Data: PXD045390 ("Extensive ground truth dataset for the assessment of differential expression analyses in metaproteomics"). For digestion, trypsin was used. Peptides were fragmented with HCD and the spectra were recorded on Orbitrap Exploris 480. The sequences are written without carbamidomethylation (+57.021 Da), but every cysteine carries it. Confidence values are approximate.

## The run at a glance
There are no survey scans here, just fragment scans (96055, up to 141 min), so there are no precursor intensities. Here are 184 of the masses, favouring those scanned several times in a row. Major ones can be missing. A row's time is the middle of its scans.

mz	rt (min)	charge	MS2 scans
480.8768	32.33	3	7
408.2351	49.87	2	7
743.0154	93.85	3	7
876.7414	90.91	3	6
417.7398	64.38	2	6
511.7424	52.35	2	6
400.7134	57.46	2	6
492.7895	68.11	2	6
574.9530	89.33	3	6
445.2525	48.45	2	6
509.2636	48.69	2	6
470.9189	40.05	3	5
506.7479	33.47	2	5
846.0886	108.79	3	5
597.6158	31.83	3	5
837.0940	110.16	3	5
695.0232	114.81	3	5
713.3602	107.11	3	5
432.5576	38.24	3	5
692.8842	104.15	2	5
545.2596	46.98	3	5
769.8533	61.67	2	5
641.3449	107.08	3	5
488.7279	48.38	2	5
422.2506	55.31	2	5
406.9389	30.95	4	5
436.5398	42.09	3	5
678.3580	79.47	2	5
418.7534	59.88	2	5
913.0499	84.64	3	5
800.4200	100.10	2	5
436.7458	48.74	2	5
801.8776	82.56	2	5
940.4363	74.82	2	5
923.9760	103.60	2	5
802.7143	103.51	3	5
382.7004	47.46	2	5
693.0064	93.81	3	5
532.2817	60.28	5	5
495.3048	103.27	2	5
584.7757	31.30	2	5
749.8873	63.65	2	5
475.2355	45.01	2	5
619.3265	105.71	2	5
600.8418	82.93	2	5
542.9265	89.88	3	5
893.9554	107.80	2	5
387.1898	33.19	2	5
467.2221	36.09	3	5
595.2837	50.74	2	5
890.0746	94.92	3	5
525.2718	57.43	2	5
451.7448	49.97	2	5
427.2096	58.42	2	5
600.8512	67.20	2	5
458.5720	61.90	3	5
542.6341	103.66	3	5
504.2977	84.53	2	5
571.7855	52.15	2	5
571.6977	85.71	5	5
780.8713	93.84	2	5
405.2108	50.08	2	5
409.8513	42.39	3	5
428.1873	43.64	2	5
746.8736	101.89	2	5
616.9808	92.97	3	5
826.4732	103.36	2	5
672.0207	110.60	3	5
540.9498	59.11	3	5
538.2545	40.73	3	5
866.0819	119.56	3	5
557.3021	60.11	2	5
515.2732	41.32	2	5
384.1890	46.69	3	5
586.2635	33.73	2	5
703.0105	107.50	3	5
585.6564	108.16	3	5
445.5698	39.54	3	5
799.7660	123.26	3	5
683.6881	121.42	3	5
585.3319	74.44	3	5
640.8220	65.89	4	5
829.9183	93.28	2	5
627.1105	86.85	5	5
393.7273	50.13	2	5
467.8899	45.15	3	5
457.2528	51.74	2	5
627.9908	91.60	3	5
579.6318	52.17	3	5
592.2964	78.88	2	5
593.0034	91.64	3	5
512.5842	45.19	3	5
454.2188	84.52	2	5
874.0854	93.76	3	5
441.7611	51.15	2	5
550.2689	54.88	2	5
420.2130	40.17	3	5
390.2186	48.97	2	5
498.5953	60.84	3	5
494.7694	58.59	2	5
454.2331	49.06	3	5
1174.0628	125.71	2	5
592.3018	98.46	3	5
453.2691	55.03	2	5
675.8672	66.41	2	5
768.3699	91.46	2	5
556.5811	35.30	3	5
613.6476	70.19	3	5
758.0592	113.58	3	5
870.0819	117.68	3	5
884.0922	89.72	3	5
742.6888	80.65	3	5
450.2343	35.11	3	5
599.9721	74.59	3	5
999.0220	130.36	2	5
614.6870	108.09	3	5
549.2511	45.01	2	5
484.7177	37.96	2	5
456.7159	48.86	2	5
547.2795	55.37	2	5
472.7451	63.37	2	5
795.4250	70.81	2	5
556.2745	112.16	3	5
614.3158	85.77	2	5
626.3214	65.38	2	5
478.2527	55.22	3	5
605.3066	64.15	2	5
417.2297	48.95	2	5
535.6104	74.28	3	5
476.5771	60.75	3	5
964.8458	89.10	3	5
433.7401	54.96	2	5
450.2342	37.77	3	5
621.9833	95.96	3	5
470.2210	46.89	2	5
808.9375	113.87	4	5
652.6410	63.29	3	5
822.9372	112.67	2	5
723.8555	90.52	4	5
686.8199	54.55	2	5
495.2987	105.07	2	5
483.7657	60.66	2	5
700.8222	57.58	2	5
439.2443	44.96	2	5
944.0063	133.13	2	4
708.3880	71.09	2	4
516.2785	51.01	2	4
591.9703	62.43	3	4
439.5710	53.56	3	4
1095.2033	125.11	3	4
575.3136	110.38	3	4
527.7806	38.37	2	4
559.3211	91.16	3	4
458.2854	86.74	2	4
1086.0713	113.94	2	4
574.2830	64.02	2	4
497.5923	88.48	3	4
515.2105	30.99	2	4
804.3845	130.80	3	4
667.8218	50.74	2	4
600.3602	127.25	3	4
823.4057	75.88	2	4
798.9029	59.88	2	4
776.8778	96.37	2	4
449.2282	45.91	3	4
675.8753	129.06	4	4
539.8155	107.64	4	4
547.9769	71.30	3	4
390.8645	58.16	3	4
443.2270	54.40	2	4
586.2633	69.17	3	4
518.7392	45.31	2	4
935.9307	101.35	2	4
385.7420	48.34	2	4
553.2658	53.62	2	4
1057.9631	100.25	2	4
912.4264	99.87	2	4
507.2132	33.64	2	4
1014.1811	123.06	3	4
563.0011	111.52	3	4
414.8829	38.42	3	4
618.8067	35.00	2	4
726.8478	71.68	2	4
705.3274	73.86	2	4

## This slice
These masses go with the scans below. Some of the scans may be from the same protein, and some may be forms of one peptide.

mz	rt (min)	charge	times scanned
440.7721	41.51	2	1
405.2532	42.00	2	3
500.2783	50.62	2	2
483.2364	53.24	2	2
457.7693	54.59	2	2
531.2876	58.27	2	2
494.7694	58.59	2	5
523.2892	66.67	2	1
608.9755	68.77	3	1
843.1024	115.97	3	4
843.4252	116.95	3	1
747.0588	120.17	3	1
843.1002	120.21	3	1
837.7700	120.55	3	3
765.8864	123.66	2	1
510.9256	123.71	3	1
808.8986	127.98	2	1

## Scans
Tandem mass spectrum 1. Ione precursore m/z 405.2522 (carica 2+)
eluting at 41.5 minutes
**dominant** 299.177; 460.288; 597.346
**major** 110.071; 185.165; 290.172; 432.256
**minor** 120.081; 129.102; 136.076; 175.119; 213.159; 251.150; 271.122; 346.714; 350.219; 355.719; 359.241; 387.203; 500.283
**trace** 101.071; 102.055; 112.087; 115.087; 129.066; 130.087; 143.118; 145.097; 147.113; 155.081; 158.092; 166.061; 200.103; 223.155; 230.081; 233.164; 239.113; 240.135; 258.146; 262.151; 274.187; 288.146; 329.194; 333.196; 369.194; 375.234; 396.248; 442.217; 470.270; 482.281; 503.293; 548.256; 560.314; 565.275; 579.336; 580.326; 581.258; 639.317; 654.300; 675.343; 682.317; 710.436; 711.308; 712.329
Top candidate: VLHTALR [high, 98%]
Annotated peaks: y5++ 299.177, y5 597.346, y4 460.288, H immonium 110.071, a2 185.165, y5-H2O++ 290.172, y6++ 355.719, y1 175.119, y3 359.241, b3 350.219, internal LH 251.150, y6-H2O++ 346.714, b2 213.159, y6 710.436, y5-H2O 579.336, precursor-H2O++ 396.248, internal HT 239.113, y5-NH3 580.326, y1-NH3 158.092, internal LH-CO 223.155, R-NH3 immonium 112.087

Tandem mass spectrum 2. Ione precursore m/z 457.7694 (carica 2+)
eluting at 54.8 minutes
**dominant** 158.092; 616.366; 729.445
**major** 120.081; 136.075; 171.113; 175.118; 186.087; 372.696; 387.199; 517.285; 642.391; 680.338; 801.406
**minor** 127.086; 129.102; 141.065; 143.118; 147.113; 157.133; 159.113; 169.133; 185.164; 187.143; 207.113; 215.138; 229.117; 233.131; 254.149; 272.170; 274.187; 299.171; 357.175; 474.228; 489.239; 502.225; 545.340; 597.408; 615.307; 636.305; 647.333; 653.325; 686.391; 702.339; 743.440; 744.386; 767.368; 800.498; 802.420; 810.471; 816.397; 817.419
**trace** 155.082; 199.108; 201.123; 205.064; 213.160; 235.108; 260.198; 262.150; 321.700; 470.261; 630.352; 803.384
Top candidate: NAIVEQLK [high, 98%]
Annotated peaks: y5 616.366, a2 158.092, y6 729.445, b2 186.087, b3 299.171, y1-H2O 129.102, internal VEQ 357.175, y1 147.113, internal IVEQ 470.261, y2 260.198

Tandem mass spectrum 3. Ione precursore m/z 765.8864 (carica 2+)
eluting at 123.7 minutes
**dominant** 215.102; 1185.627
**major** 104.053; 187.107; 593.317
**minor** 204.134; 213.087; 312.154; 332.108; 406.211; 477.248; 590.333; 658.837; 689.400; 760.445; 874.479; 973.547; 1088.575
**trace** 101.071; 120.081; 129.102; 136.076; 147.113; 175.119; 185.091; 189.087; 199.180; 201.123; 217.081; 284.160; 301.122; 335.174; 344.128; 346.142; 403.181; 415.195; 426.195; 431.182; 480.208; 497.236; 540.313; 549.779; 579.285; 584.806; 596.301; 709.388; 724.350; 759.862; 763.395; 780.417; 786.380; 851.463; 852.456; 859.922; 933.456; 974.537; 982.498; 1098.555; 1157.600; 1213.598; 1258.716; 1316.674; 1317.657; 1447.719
Top candidate: DVMPDVNAVLAAMGK [high, 99%]
Annotated peaks: y12 1185.627, b2 215.102, a2 187.107, M immonium 104.053, y12++ 593.317, y9 874.479, internal PD 213.087, y6 590.333, y11 1088.575, y10 973.547, y13++ 658.837, y7 689.400, y2 204.134, y5 477.248, internal PDV 312.154, y4 406.211, internal PDVNA 497.236, b3 346.142, y3 335.174, internal PDVNAV 596.301, y13 1316.674, internal PD-CO 185.091, y1-H2O 129.102, internal PDVN 426.195, y1 147.113, internal MPD 344.128, y12-NH3++ 584.806

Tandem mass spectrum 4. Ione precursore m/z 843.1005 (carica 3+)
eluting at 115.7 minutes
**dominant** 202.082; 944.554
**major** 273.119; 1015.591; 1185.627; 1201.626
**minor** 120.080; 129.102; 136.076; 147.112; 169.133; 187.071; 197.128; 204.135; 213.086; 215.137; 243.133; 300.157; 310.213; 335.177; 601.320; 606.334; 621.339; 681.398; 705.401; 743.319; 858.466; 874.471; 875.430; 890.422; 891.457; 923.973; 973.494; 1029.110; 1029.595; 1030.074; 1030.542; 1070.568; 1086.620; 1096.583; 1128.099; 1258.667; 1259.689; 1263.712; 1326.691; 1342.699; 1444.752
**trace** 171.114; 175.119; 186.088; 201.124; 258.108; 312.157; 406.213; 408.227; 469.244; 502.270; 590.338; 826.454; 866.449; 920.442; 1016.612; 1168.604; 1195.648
Relative to scan 3, this peptide measures about 996.52 Da heavier. Recurring here: that scan's y1, y2, y3, y4, y6, y9 and y12.
Top candidate: SNAPVLVDGKDVM[Oxidation]PDVNAVLAAMGK [medium, 75%]; alternatively SNAPVLVDGKDVMPDVNAVLAAM[Oxidation]GK [very low, 25%]
Annotated peaks (best match): b2 202.082, y12 1185.627, b3 273.119, y1-H2O 129.102, y9 874.471, y22++ 1128.099, b17-H2O++ 875.430, internal PVL 310.213, b11 1096.583, y1 147.112, y19++ 973.494, y18++ 923.973, y2 204.135, b13 1342.699, b7 681.398, y11-H2O 1070.568, y3 335.177, y6 590.338, y17++ 866.449, b12 1195.648, internal PDV 312.157, y12-NH3 1168.604, b5 469.244, y4 406.213
Probable co-eluting peptide: LEGEGDAAPLLNVFGGK [z=2] - b3 300.157, y4 408.227, y6 621.339, y15 1444.752

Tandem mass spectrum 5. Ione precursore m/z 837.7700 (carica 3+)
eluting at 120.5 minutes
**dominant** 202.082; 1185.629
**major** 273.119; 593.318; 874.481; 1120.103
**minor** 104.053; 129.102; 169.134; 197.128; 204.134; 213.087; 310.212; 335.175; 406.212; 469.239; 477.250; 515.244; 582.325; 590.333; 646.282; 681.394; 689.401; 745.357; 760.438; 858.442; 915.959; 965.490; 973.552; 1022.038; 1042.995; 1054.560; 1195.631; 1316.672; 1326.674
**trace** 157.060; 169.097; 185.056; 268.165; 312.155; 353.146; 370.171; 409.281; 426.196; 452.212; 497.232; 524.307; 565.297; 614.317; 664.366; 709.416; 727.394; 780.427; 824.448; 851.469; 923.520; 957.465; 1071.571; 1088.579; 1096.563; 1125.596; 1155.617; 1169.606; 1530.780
Against scan 3, the neutral mass is about 980.53 Da heavier. Shared peaks include that scan's y6, y7, y9, y10, y11, y12, y12++ and y13. Shifted by that mass: scan 3's b2 to 1195.631 (b12 here), b3 to 1326.674 (b13 here).
Top candidate: SNAPVLVDGKDVMPDVNAVLAAMGK [high, 99%]
Annotated peaks: b2 202.082, y12 1185.629, b3 273.119, y12++ 593.318, y22++ 1120.103, y9 874.481, y6 590.333, internal PV 197.128, y19++ 965.490, y7 689.401, y20++ 1022.038, internal PV-CO 169.134, internal PVL 310.212, y18++ 915.959, y8 760.438, y13 1316.672, b13 1326.674, y5 477.250, y17++ 858.442, internal PD 213.087, y4 406.212, M immonium 104.053, y10 973.552, b12 1195.631, y2 204.134, y1-H2O 129.102, b5 469.239, b6 582.325, y3 335.175, b7 681.394, y11 1088.579, internal PVLV 409.281, b6-NH3 565.297, b5-NH3 452.212, y21++ 1071.571, internal PDVNA 497.232, internal PVLVD 524.307, internal PDV 312.155, internal APV 268.165, b4 370.171, b2-NH3 185.056, internal PDVN 426.196, internal AP 169.097, b7-NH3 664.366, b4-NH3 353.146, y23++ 1155.617, b11 1096.563

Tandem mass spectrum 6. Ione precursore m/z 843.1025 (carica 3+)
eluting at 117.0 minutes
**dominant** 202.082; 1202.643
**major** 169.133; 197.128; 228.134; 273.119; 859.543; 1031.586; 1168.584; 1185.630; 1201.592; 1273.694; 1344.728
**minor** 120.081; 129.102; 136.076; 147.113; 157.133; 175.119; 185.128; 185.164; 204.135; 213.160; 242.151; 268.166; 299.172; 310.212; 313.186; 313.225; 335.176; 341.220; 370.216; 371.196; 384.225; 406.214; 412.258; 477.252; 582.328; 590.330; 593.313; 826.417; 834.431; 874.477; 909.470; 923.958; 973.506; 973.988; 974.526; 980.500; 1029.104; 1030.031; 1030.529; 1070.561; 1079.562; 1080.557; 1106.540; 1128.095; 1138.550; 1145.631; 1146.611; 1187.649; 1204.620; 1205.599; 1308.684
Relative to scan 5, this peptide measures about 16.00 Da heavier. Shared peaks include scan 5's y2, y3, y4, y5, y6, y9, y12 and y12++. Moved by the same mass, divided by the ion's charge: that scan's y18++ to 923.958, y19++ to 973.506, y20++ to 1030.031, y21++ to 1079.562, y22++ to 1128.095.
Top candidate: SNAPVLVDGKDVM[Oxidation]PDVNAVLAAMGK [high, 99%]
Annotated peaks: b2 202.082, y12 1185.630, b3 273.119, y12-NH3 1168.584, y19++ 973.506, y20++ iso1 1030.529, y9 874.477, y22++ 1128.095, internal PVL 310.212, y20++ 1030.031, y18++ 923.958, y21++ 1079.562, y1-H2O 129.102, y6 590.330, y12++ 593.313, y5 477.252, y2 204.135, y11-H2O 1070.561, y4 406.214, y1 147.113, y3 335.176, b6 582.328, internal APV 268.166, internal VNAV 384.225
Probable co-eluting peptide: VGAIAAGNGDPLFTIIR [z=2] - y1 175.119, b3 228.134, b4 341.220, b5 412.258, y7 859.543, y9 1031.586, y10 1145.631, y12 1273.694, y13 1344.728

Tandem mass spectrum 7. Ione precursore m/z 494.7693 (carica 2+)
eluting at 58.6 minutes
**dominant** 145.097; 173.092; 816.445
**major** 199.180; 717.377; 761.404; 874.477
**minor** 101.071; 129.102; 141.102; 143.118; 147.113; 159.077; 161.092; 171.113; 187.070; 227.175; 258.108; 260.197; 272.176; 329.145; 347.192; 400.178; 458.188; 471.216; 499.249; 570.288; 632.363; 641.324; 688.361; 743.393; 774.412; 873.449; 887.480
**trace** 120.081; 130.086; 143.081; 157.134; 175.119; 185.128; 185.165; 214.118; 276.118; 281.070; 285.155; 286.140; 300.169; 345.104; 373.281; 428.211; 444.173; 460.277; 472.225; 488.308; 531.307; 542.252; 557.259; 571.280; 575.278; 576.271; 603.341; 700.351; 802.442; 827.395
Top candidate: TAVNDDILK [high, 99%]
Annotated peaks: a2 145.097, y7 816.445, b2 173.092, y6 717.377, internal VND 329.145, y8 887.480, y1 147.113, y1-H2O 129.102, internal NDDI 458.188, y2 260.197, internal NDD 345.104, internal VNDD 444.173, y6-NH3 700.351, y4 488.308, y3 373.281, internal AVN 285.155, y1-NH3 130.086
Probable co-eluting peptide: ILETAIAEK [z=2] - b2 227.175, y3 347.192, y4 460.277, y6 632.363, y7 761.404

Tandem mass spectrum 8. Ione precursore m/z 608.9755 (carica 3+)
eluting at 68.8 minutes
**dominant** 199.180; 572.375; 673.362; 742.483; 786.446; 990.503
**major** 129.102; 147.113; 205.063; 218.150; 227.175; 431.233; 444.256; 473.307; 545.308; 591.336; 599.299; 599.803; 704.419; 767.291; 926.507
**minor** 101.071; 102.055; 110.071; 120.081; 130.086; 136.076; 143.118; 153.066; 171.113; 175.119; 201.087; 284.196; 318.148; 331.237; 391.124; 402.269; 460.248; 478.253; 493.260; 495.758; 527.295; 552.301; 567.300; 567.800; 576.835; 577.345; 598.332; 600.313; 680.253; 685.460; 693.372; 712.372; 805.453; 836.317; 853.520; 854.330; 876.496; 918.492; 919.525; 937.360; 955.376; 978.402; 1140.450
Top candidate: [Gln->pyro-Glu]-QSAASHDSSTQGLVAALAK [high, 99%]
Annotated peaks: y8 742.483, y6 572.375, y5 473.307, y1-H2O 129.102, b8 767.291, y1 147.113, y2 218.150, b9-H2O 836.317, Q immonium 101.071, b12 1140.450, b9 854.330, H immonium 110.071, b10-H2O 937.360, y7 685.460, y1-NH3 130.086, y9-NH3 853.520, y4 402.269, b7 680.253, b10 955.376, y3 331.237
Probable co-eluting peptide: LLGM[Oxidation]IQTPATR [z=2] - y1 175.119, b2 227.175, b3 284.196, b4 431.233, y4 444.256, y6 673.362, y7 786.446, y9 990.503

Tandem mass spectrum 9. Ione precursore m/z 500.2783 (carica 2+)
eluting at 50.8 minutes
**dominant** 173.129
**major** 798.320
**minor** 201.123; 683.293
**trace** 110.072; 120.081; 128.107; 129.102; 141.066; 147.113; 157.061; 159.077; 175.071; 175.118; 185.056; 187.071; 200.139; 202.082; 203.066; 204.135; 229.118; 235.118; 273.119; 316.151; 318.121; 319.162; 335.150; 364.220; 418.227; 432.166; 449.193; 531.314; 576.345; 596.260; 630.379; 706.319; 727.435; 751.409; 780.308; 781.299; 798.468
Compared with scan 5, this peptide measures about 1511.75 Da lighter. The peaks in common include that scan's b2, b3 and y2. Shifted by that mass, divided by the ion's charge: that scan's y22++ to 364.220 (y7++ here).
Top candidate: SNAPVLVDGK [fairly high, 90%]
Annotated peaks: b2 202.082, y7 727.435, y1-H2O 129.102, y8 798.468, b3 273.119, y6 630.379, y5 531.314, y3 319.162, y2 204.135, y7++ 364.220, y1 147.113, y4 418.227, b2-NH3 185.056
Probable co-eluting peptide: SLDSFNCR [z=2] - y1 175.118, b2 201.123, b3 316.151, y2 335.150, y3 449.193, y4 596.260, y5 683.293, y6 798.320

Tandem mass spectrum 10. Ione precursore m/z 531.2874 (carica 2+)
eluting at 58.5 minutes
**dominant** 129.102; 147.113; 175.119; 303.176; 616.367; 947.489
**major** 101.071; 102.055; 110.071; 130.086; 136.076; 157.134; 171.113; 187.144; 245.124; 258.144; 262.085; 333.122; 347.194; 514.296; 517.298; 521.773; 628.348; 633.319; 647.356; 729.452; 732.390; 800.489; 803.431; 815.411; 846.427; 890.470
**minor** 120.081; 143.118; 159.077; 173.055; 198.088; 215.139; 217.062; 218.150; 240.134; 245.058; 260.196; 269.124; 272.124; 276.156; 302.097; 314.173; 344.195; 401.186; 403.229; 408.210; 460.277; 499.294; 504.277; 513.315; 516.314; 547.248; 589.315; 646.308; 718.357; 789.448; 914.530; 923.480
Relative to scan 2, the neutral mass is about 147.04 Da heavier. Recurring here: scan 2's y1, y2, y5 and y6. Moved by the same mass: scan 2's b2 to 333.122 (b3 here).
Top candidate: M[Oxidation]NAIVEQLK [high, 99%]
Annotated peaks: y1-H2O 129.102, y1 147.113, y5 616.367, y6 729.452, E immonium 102.055, b2 262.085, y7 800.489, b3 333.122, y1-NH3 130.086, y4 517.298, Q immonium 101.071, y2 260.196, b3-CH4SO 269.124, b2-CH4SO 198.088, y8 914.530, b2-NH3 245.058
Probable co-eluting peptide: QM[Oxidation]LHEIGREPTPEELAEK [z=4] - y2 276.156, y3 347.194, y4 460.277, y5 589.315, y6 718.357, y7 815.411

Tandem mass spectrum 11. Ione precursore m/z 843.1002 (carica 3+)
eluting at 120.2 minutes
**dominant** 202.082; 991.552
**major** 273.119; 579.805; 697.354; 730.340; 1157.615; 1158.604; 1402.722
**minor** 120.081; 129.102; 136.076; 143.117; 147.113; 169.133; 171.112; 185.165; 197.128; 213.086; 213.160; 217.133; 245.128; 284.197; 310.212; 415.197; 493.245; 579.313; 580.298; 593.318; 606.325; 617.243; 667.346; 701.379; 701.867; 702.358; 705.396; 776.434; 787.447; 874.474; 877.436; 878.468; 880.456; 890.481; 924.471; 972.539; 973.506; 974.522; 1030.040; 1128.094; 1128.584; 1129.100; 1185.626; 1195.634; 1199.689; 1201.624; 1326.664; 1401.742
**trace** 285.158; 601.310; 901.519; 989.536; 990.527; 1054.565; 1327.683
The same precursor as scan 6, but 3 min later. A modification may sit on another residue here, which would move the fragments between the two sites. Shared peaks include scan 6's b2, b3, y1, y20++ and y22++.
Top candidate: SNAPVLVDGKDVMPDVNAVLAAM[Oxidation]GK [high, 99%]
Annotated peaks: b2 202.082, b3 273.119, y12 1201.624, a3 245.128, y6 606.325, internal AVL 284.197, b13 1326.664, y7 705.396, internal PVL 310.212, y1 147.113, y9 890.481, y8 776.434, y5 493.245, b12 1195.634, y22++ 1128.094, y20++ 1030.040, y1-H2O 129.102, internal VNA 285.158, y12++ 601.310, y10 989.536

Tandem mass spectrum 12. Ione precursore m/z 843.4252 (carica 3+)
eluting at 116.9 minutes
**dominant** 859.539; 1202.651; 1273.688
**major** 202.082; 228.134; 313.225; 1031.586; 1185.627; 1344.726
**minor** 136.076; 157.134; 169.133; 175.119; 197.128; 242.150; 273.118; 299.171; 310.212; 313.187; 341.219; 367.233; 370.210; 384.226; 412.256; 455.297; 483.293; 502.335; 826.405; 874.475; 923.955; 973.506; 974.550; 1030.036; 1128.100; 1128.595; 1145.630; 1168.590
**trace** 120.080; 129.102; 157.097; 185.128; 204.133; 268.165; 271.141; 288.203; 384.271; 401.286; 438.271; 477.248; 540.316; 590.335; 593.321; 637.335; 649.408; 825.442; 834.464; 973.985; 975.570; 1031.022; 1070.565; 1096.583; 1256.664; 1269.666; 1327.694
Top candidate: SNAPVLVDGKDVM[Oxidation]PDVNAVLAAMGK with an M+1 precursor [low, 50%]
Annotated peaks: b2 202.082, y12 1185.627, b3 273.118, y22++ iso1 1128.595, y19++ 973.506, y20++ 1030.036, y22++ 1128.100, y9 874.475, y12-NH3 1168.590, y18++ 923.955, y12++ 593.321, y2 204.133, y6 590.335, y1-H2O 129.102, b11 1096.583, y11-H2O 1070.565, y5 477.248

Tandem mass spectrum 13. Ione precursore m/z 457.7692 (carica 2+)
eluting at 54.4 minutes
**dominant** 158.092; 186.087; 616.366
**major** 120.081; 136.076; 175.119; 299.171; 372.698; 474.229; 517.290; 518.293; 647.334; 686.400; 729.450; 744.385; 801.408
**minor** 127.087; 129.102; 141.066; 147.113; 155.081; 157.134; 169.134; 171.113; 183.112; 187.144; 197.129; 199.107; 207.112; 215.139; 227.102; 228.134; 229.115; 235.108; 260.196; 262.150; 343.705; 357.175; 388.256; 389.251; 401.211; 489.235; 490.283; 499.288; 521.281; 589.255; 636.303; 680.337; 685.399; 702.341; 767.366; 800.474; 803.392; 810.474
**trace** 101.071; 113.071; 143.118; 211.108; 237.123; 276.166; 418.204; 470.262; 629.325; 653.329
The same precursor as scan 2 and at about the same time. Shared peaks include scan 2's b2, b3, y1, y2, y5 and y6.
Top candidate: NAIVEQLK [high, 99%]
Annotated peaks: y5 616.366, a2 158.092, b2 186.087, y6 729.450, b3 299.171, internal VEQ 357.175, y1 147.113, y2 260.196, y1-H2O 129.102, y3 388.256, y4-H2O 499.288, internal IVEQ 470.262, Q immonium 101.071
Probable co-eluting peptide: LGPEEITR [z=2] - b2 171.113, y1 175.119, y2 276.166, y3 389.251, y4 518.293, y5 647.334, y6 744.385, y7 801.408

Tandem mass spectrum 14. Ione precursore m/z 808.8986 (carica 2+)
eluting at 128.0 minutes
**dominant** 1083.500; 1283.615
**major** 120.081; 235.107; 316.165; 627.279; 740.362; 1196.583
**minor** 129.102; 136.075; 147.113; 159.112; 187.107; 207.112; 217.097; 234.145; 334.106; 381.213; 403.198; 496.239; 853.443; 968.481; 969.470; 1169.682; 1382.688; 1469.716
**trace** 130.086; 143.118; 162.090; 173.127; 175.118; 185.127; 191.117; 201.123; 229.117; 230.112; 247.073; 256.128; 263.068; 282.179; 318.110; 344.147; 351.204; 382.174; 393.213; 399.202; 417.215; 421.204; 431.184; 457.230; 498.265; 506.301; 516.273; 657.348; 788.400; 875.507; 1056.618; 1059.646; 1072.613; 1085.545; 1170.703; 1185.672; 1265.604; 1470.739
Top candidate: FSVSLDDLLMDFSK [high, 99%]
Annotated peaks: y11 1283.615, y9 1083.500, F immonium 120.081, b2 235.107, y10 1196.583, b3-H2O 316.165, y5 627.279, y6 740.362, a2 207.112, y4 496.239, b2-H2O 217.097, y8 968.481, internal SV-CO 159.112, internal SV 187.107, y12 1382.688, y2 234.145, y7 853.443, b4-H2O 403.198, y3 381.213, y1 147.113, y13 1469.716, y1-H2O 129.102, b4 421.204, y11-H2O 1265.604, internal SL 201.123, internal LDD 344.147, a4 393.213, internal LDDL 457.230, internal SL-CO 173.127, internal MD 247.073, internal LD 229.117, y1-NH3 130.086

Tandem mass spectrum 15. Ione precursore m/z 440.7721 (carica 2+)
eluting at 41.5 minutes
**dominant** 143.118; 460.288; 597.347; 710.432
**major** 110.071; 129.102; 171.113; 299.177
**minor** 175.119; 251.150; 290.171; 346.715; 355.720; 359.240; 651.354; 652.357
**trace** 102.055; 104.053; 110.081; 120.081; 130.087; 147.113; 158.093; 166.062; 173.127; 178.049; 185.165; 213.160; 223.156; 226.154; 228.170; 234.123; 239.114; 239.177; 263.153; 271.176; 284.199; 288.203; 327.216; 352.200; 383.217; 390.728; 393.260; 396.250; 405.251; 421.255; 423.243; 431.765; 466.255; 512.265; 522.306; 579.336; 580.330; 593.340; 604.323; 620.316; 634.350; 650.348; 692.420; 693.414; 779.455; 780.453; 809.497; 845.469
Relative to scan 1, this peptide measures about 71.04 Da heavier. Recurring here: scan 1's y1, y3, y4, y5, y5++, y6 and y6++. Shifted by that mass: that scan's b2 to 284.199 (b3 here), b3 to 421.255 (b4 here).
Top candidate: AVLHTALR [high, 99%]
Annotated peaks: y5 597.347, a2 143.118, y4 460.288, y6 710.432, b2 171.113, H immonium 110.071, y5++ 299.177, y6++ 355.720, y1 175.119, internal LH 251.150, y6-H2O++ 346.715, y5-H2O++ 290.171, y3 359.240, a4 393.260, precursor-H2O++ 431.765, y5-H2O 579.336, internal LH-CO 223.156, b4 421.255, b3 284.199, y7++ 405.251, internal HT 239.114, y2 288.203, b5 522.306, y6-H2O 692.420, internal VL-CO 185.165, y7 809.497, b6 593.340, y1-NH3 158.093, y2-NH3 271.176, internal LHT 352.200, y7-H2O++ 396.250, internal VL 213.160

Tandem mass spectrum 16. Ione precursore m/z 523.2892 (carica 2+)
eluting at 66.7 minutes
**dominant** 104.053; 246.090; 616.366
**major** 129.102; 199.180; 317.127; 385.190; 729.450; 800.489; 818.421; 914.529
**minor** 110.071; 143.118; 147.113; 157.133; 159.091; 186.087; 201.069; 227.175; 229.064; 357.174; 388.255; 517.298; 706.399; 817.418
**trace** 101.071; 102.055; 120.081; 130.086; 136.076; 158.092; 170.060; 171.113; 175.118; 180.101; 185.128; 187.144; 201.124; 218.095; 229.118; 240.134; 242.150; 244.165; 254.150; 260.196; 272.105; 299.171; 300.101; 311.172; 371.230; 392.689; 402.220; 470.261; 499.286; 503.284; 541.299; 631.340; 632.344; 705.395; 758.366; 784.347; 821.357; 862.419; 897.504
Against scan 10, this peptide measures about 16.00 Da lighter. Shared peaks include scan 10's y1, y2, y4, y5, y6, y7 and y8. Moved by the same mass: that scan's b2 to 246.090, b3 to 317.127.
Top candidate: MNAIVEQLK [high, 99%]
Annotated peaks: y5 616.366, M immonium 104.053, b2 246.090, y7 800.489, b3 317.127, y6 729.450, y8 914.529, y1-H2O 129.102, y4 517.298, b2-NH3 229.064, internal VEQ 357.174, y1 147.113, internal AI-CO 157.133, y3 388.255, internal NA 186.087, y2 260.196, internal NA-CO 158.092, Q immonium 101.071, y1-NH3 130.086, a2 218.095, internal VE-CO 201.124, internal NAI 299.171, internal AI 185.128, y8-NH3 897.504, y4-H2O 499.286, b3-NH3 300.101, internal IVEQ 470.261, y3-NH3 371.230, E immonium 102.055, internal VE 229.118, internal QL 242.150

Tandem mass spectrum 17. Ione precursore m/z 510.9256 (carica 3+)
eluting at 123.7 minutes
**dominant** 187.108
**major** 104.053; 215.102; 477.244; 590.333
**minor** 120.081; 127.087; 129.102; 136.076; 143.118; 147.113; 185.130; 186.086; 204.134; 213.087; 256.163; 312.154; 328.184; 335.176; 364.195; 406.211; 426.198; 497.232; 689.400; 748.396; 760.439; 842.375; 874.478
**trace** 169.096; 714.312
The same neutral mass as scan 3, at another charge and at about the same time. Recurring here: that scan's y1, y2, y3, y4, y5, y6, y7 and y9.
Top candidate: DVMPDVNAVLAAMGK [high, 99%]
Annotated peaks: a2 187.108, y6 590.333, b2 215.102, y5 477.244, M immonium 104.053, internal PD 213.087, y2 204.134, y3 335.176, y7 689.400, y4 406.211, internal PDVNA 497.232, internal PDV 312.154, y1-H2O 129.102, internal PDVN 426.198, y9 874.478, y1 147.113, y8 760.439, internal LA 185.130, internal LAA 256.163, internal NA 186.086, b8 842.375

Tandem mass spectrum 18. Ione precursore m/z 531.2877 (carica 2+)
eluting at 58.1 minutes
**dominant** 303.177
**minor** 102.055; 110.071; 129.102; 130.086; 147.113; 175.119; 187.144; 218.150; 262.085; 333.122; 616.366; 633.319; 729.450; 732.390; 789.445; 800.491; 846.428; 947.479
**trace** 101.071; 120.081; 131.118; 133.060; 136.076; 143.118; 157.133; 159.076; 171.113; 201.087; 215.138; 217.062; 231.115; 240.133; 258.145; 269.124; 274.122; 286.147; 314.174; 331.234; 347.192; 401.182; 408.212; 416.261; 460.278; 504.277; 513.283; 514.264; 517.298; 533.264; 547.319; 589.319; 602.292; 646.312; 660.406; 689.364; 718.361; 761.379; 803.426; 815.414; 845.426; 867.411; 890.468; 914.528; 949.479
Same precursor as scan 10 and at about the same time. Shared peaks include scan 10's b2, b3, y1, y4, y5, y6, y7 and y8.
Top candidate: M[Oxidation]NAIVEQLK [high, 99%]
Annotated peaks: y1 147.113, y5 616.366, y1-H2O 129.102, y6 729.450, b2 262.085, E immonium 102.055, y1-NH3 130.086, b3 333.122, y7 800.491, y4 517.298, Q immonium 101.071, b3-CH4SO 269.124, y8 914.528
Probable co-eluting peptide: LGSAVESLER [z=2] - b2 171.113, y1 175.119, b3 258.145, y4 504.277, y5 633.319, y6 732.390, y7 803.426, y9 947.479

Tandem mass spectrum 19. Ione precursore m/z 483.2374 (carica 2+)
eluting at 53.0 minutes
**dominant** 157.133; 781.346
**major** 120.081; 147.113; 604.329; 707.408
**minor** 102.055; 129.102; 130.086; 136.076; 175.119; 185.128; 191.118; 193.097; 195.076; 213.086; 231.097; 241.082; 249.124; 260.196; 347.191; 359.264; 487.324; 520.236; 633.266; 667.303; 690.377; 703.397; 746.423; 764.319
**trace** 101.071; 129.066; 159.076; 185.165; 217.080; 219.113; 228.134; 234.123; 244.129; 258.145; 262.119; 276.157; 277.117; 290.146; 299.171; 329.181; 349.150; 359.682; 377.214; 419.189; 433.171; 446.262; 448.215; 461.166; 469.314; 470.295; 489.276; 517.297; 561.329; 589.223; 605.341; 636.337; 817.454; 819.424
Top candidate: AINFTEDR [high, 99%]
Annotated peaks: a2 157.133, y6 781.346, F immonium 120.081, b2 185.128, y4 520.236, y5 667.303, y1 175.119, y6-NH3 764.319, E immonium 102.055, b3 299.171, y3 419.189, y2 290.146
Probable co-eluting peptide: M[Oxidation]NKNELVSAVAEK [z=3] - y1 147.113, y2 276.157, y3 347.191, y4 446.262, y5 517.297, y6 604.329, b5 633.266, y7 703.397

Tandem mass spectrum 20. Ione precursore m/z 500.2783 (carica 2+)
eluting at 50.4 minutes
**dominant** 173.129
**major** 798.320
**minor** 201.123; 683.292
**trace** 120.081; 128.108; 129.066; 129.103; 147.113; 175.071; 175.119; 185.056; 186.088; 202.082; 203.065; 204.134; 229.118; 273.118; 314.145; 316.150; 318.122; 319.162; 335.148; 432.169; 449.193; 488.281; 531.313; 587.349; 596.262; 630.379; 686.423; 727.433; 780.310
The same precursor as scan 9 and at about the same time. Shared peaks include that scan's b2, b3, y1, y2, y3, y5, y6 and y7.
Top candidate: SNAPVLVDGK [fairly high, 90%]
Annotated peaks: b2 202.082, y7 727.433, b3 273.118, y5 531.313, y2 204.134, y6 630.379, y1-H2O 129.103, b2-NH3 185.056, y3 319.162, y1 147.113
Probable co-eluting peptide: SLDSFNCR [z=2] - y1 175.119, b2 201.123, b3 316.150, y2 335.148, y3 449.193, y4 596.262, y5 683.292, y6 798.320

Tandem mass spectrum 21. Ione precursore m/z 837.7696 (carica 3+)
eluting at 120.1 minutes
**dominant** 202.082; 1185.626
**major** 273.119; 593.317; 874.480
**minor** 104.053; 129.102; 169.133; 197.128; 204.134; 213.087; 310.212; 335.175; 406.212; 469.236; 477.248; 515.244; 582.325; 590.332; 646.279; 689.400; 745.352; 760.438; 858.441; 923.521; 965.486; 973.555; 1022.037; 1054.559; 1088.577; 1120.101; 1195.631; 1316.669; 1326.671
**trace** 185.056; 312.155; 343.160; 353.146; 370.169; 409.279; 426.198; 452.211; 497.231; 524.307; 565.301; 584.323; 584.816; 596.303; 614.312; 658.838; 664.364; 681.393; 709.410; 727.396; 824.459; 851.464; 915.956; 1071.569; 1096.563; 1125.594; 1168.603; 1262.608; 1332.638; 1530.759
The same precursor as scan 5 and at about the same time. Shared peaks include that scan's y12++, y13, y17++, y18++, y19++, y20++, y21++ and y22++.
Top candidate: SNAPVLVDGKDVMPDVNAVLAAMGK [high, 99%]
Annotated peaks: y12 1185.626, b2 202.082, b3 273.119, y12++ 593.317, y9 874.480, y22++ 1120.101, y6 590.332, y7 689.400, internal PV 197.128, b13 1326.671, internal PD 213.087, b12 1195.631, internal PV-CO 169.133, M immonium 104.053, internal PVL 310.212, y5 477.248, y8 760.438, y17++ 858.441, y13 1316.669, y2 204.134, y20++ 1022.037, y10 973.555, y19++ 965.486, y11 1088.577, y4 406.212, y3 335.175, b6 582.325, b5 469.236, y1-H2O 129.102, b11 1096.563, b7 681.393, internal PDV 312.155, y18++ 915.956, internal PVLVD 524.307, y15 1530.759, b2-NH3 185.056, internal PDVNA 497.231, y13++ 658.838, y21++ 1071.569, internal PVLV 409.279, internal PDVNAV 596.303, internal PDVN 426.198, b6-NH3 565.301, b4-NH3 353.146, b7-NH3 664.364, y12-NH3 1168.603, b4 370.169, b5-NH3 452.211

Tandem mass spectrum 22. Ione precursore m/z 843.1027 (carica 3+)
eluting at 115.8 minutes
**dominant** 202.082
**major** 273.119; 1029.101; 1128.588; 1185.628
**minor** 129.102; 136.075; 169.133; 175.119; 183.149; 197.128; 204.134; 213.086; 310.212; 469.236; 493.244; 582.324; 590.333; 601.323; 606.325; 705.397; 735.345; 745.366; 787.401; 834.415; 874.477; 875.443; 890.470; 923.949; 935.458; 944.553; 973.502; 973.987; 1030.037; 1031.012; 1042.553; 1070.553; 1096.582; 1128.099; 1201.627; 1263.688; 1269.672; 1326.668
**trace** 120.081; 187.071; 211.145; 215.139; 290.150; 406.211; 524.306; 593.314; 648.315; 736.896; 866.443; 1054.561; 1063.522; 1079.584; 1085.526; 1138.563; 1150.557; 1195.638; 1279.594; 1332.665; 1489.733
The same precursor as scan 6. A modification may sit on another residue here, which would move the fragments between the two sites. Shared peaks include scan 6's b3, b6, y2, y18++, y19++, y20++, y21++ and y22++.
Top candidate: SNAPVLVDGKDVMPDVNAVLAAM[Oxidation]GK [fairly high, 95%]
Annotated peaks: b2 202.082, b3 273.119, y12 1201.627, y20++ 1030.037, y22++ 1128.099, y19++ 973.502, y6 606.325, y1-H2O 129.102, internal PVL 310.212, y9 890.470, y18++ 923.949, b11 1096.582, y12++ 601.323, b5 469.236, y7 705.397, y2 204.134, y5 493.244, b13 1326.668, y21-H2O++ 1070.553, b6 582.324, b12 1195.638, y21++ 1079.584, internal PVLVD 524.306, y17++ 866.443, y13 1332.665

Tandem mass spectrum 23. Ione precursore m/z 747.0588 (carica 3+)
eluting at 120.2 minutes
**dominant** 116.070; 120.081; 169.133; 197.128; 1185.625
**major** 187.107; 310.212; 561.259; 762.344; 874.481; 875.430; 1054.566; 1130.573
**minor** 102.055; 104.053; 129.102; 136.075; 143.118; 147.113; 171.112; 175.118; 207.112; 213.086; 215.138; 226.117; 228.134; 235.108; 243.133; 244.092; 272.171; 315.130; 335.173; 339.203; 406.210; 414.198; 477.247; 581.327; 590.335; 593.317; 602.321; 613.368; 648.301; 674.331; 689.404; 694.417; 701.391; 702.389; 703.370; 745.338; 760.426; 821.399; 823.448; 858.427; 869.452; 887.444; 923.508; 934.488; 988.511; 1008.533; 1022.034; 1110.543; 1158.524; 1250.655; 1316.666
Compared with scan 21, this peptide measures about 272.13 Da lighter. Recurring here: scan 21's y5, y6, y7, y9, y12, y12++, y13 and y20++. Moved by the same mass: scan 21's b12 to 923.508 (b9 here).
Top candidate: PVLVDGKDVMPDVNAVLAAMGK [fairly high, 90%]
Annotated peaks: b2 197.128, a2 169.133, y12 1185.625, b10 1054.566, y9 874.481, y2-NH3 187.107, b3 310.212, y1-H2O 129.102, y6 590.335, y7 689.404, y12++ 593.317, y1 147.113, M immonium 104.053, b6 581.327, b9 923.508, y13 1316.666, y5 477.247, y20++ 1022.034, y3 335.173, y4 406.210

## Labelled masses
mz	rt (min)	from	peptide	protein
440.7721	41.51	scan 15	AVLHTALR	pgi
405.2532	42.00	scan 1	VLHTALR	pgi
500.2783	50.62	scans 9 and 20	SNAPVLVDGK	pgi
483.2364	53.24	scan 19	AINFTEDR	pgi
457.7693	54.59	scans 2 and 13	NAIVEQLK	pgi
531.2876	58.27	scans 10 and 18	M[Oxidation]NAIVEQLK	pgi
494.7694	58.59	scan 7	TAVNDDILK	pgi
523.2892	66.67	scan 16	MNAIVEQLK	pgi
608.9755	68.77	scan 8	[Gln->pyro-Glu]-QSAASHDSSTQGLVAALAK	a variant or close relative of pgi
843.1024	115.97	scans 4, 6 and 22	SNAPVLVDGKDVM[Oxidation]PDVNAVLAAMGK	pgi
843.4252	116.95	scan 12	SNAPVLVDGKDVM[Oxidation]PDVNAVLAAMGK with an M+1 precursor (uncertain)	pgi, if the peptide is right
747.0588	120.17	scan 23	PVLVDGKDVMPDVNAVLAAMGK	pgi
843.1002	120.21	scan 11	SNAPVLVDGKDVMPDVNAVLAAM[Oxidation]GK	pgi
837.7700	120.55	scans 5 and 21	SNAPVLVDGKDVMPDVNAVLAAMGK	pgi
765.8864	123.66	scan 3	DVMPDVNAVLAAMGK	pgi
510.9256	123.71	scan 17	DVMPDVNAVLAAMGK	pgi
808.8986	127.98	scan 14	FSVSLDDLLMDFSK	pgi

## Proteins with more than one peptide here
- Scans 1, 2, 3, 4, 5, 6, 7, 8, 9, 10, 11, 13, 14, 15, 16, 17, 18, 19, 20, 21, 22 and 23: 12 peptides of Glucose-6-phosphate isomerase (pgi, Q1MM06, Rhizobium johnstonii) or of its close relatives. Scan 12 may belong here too.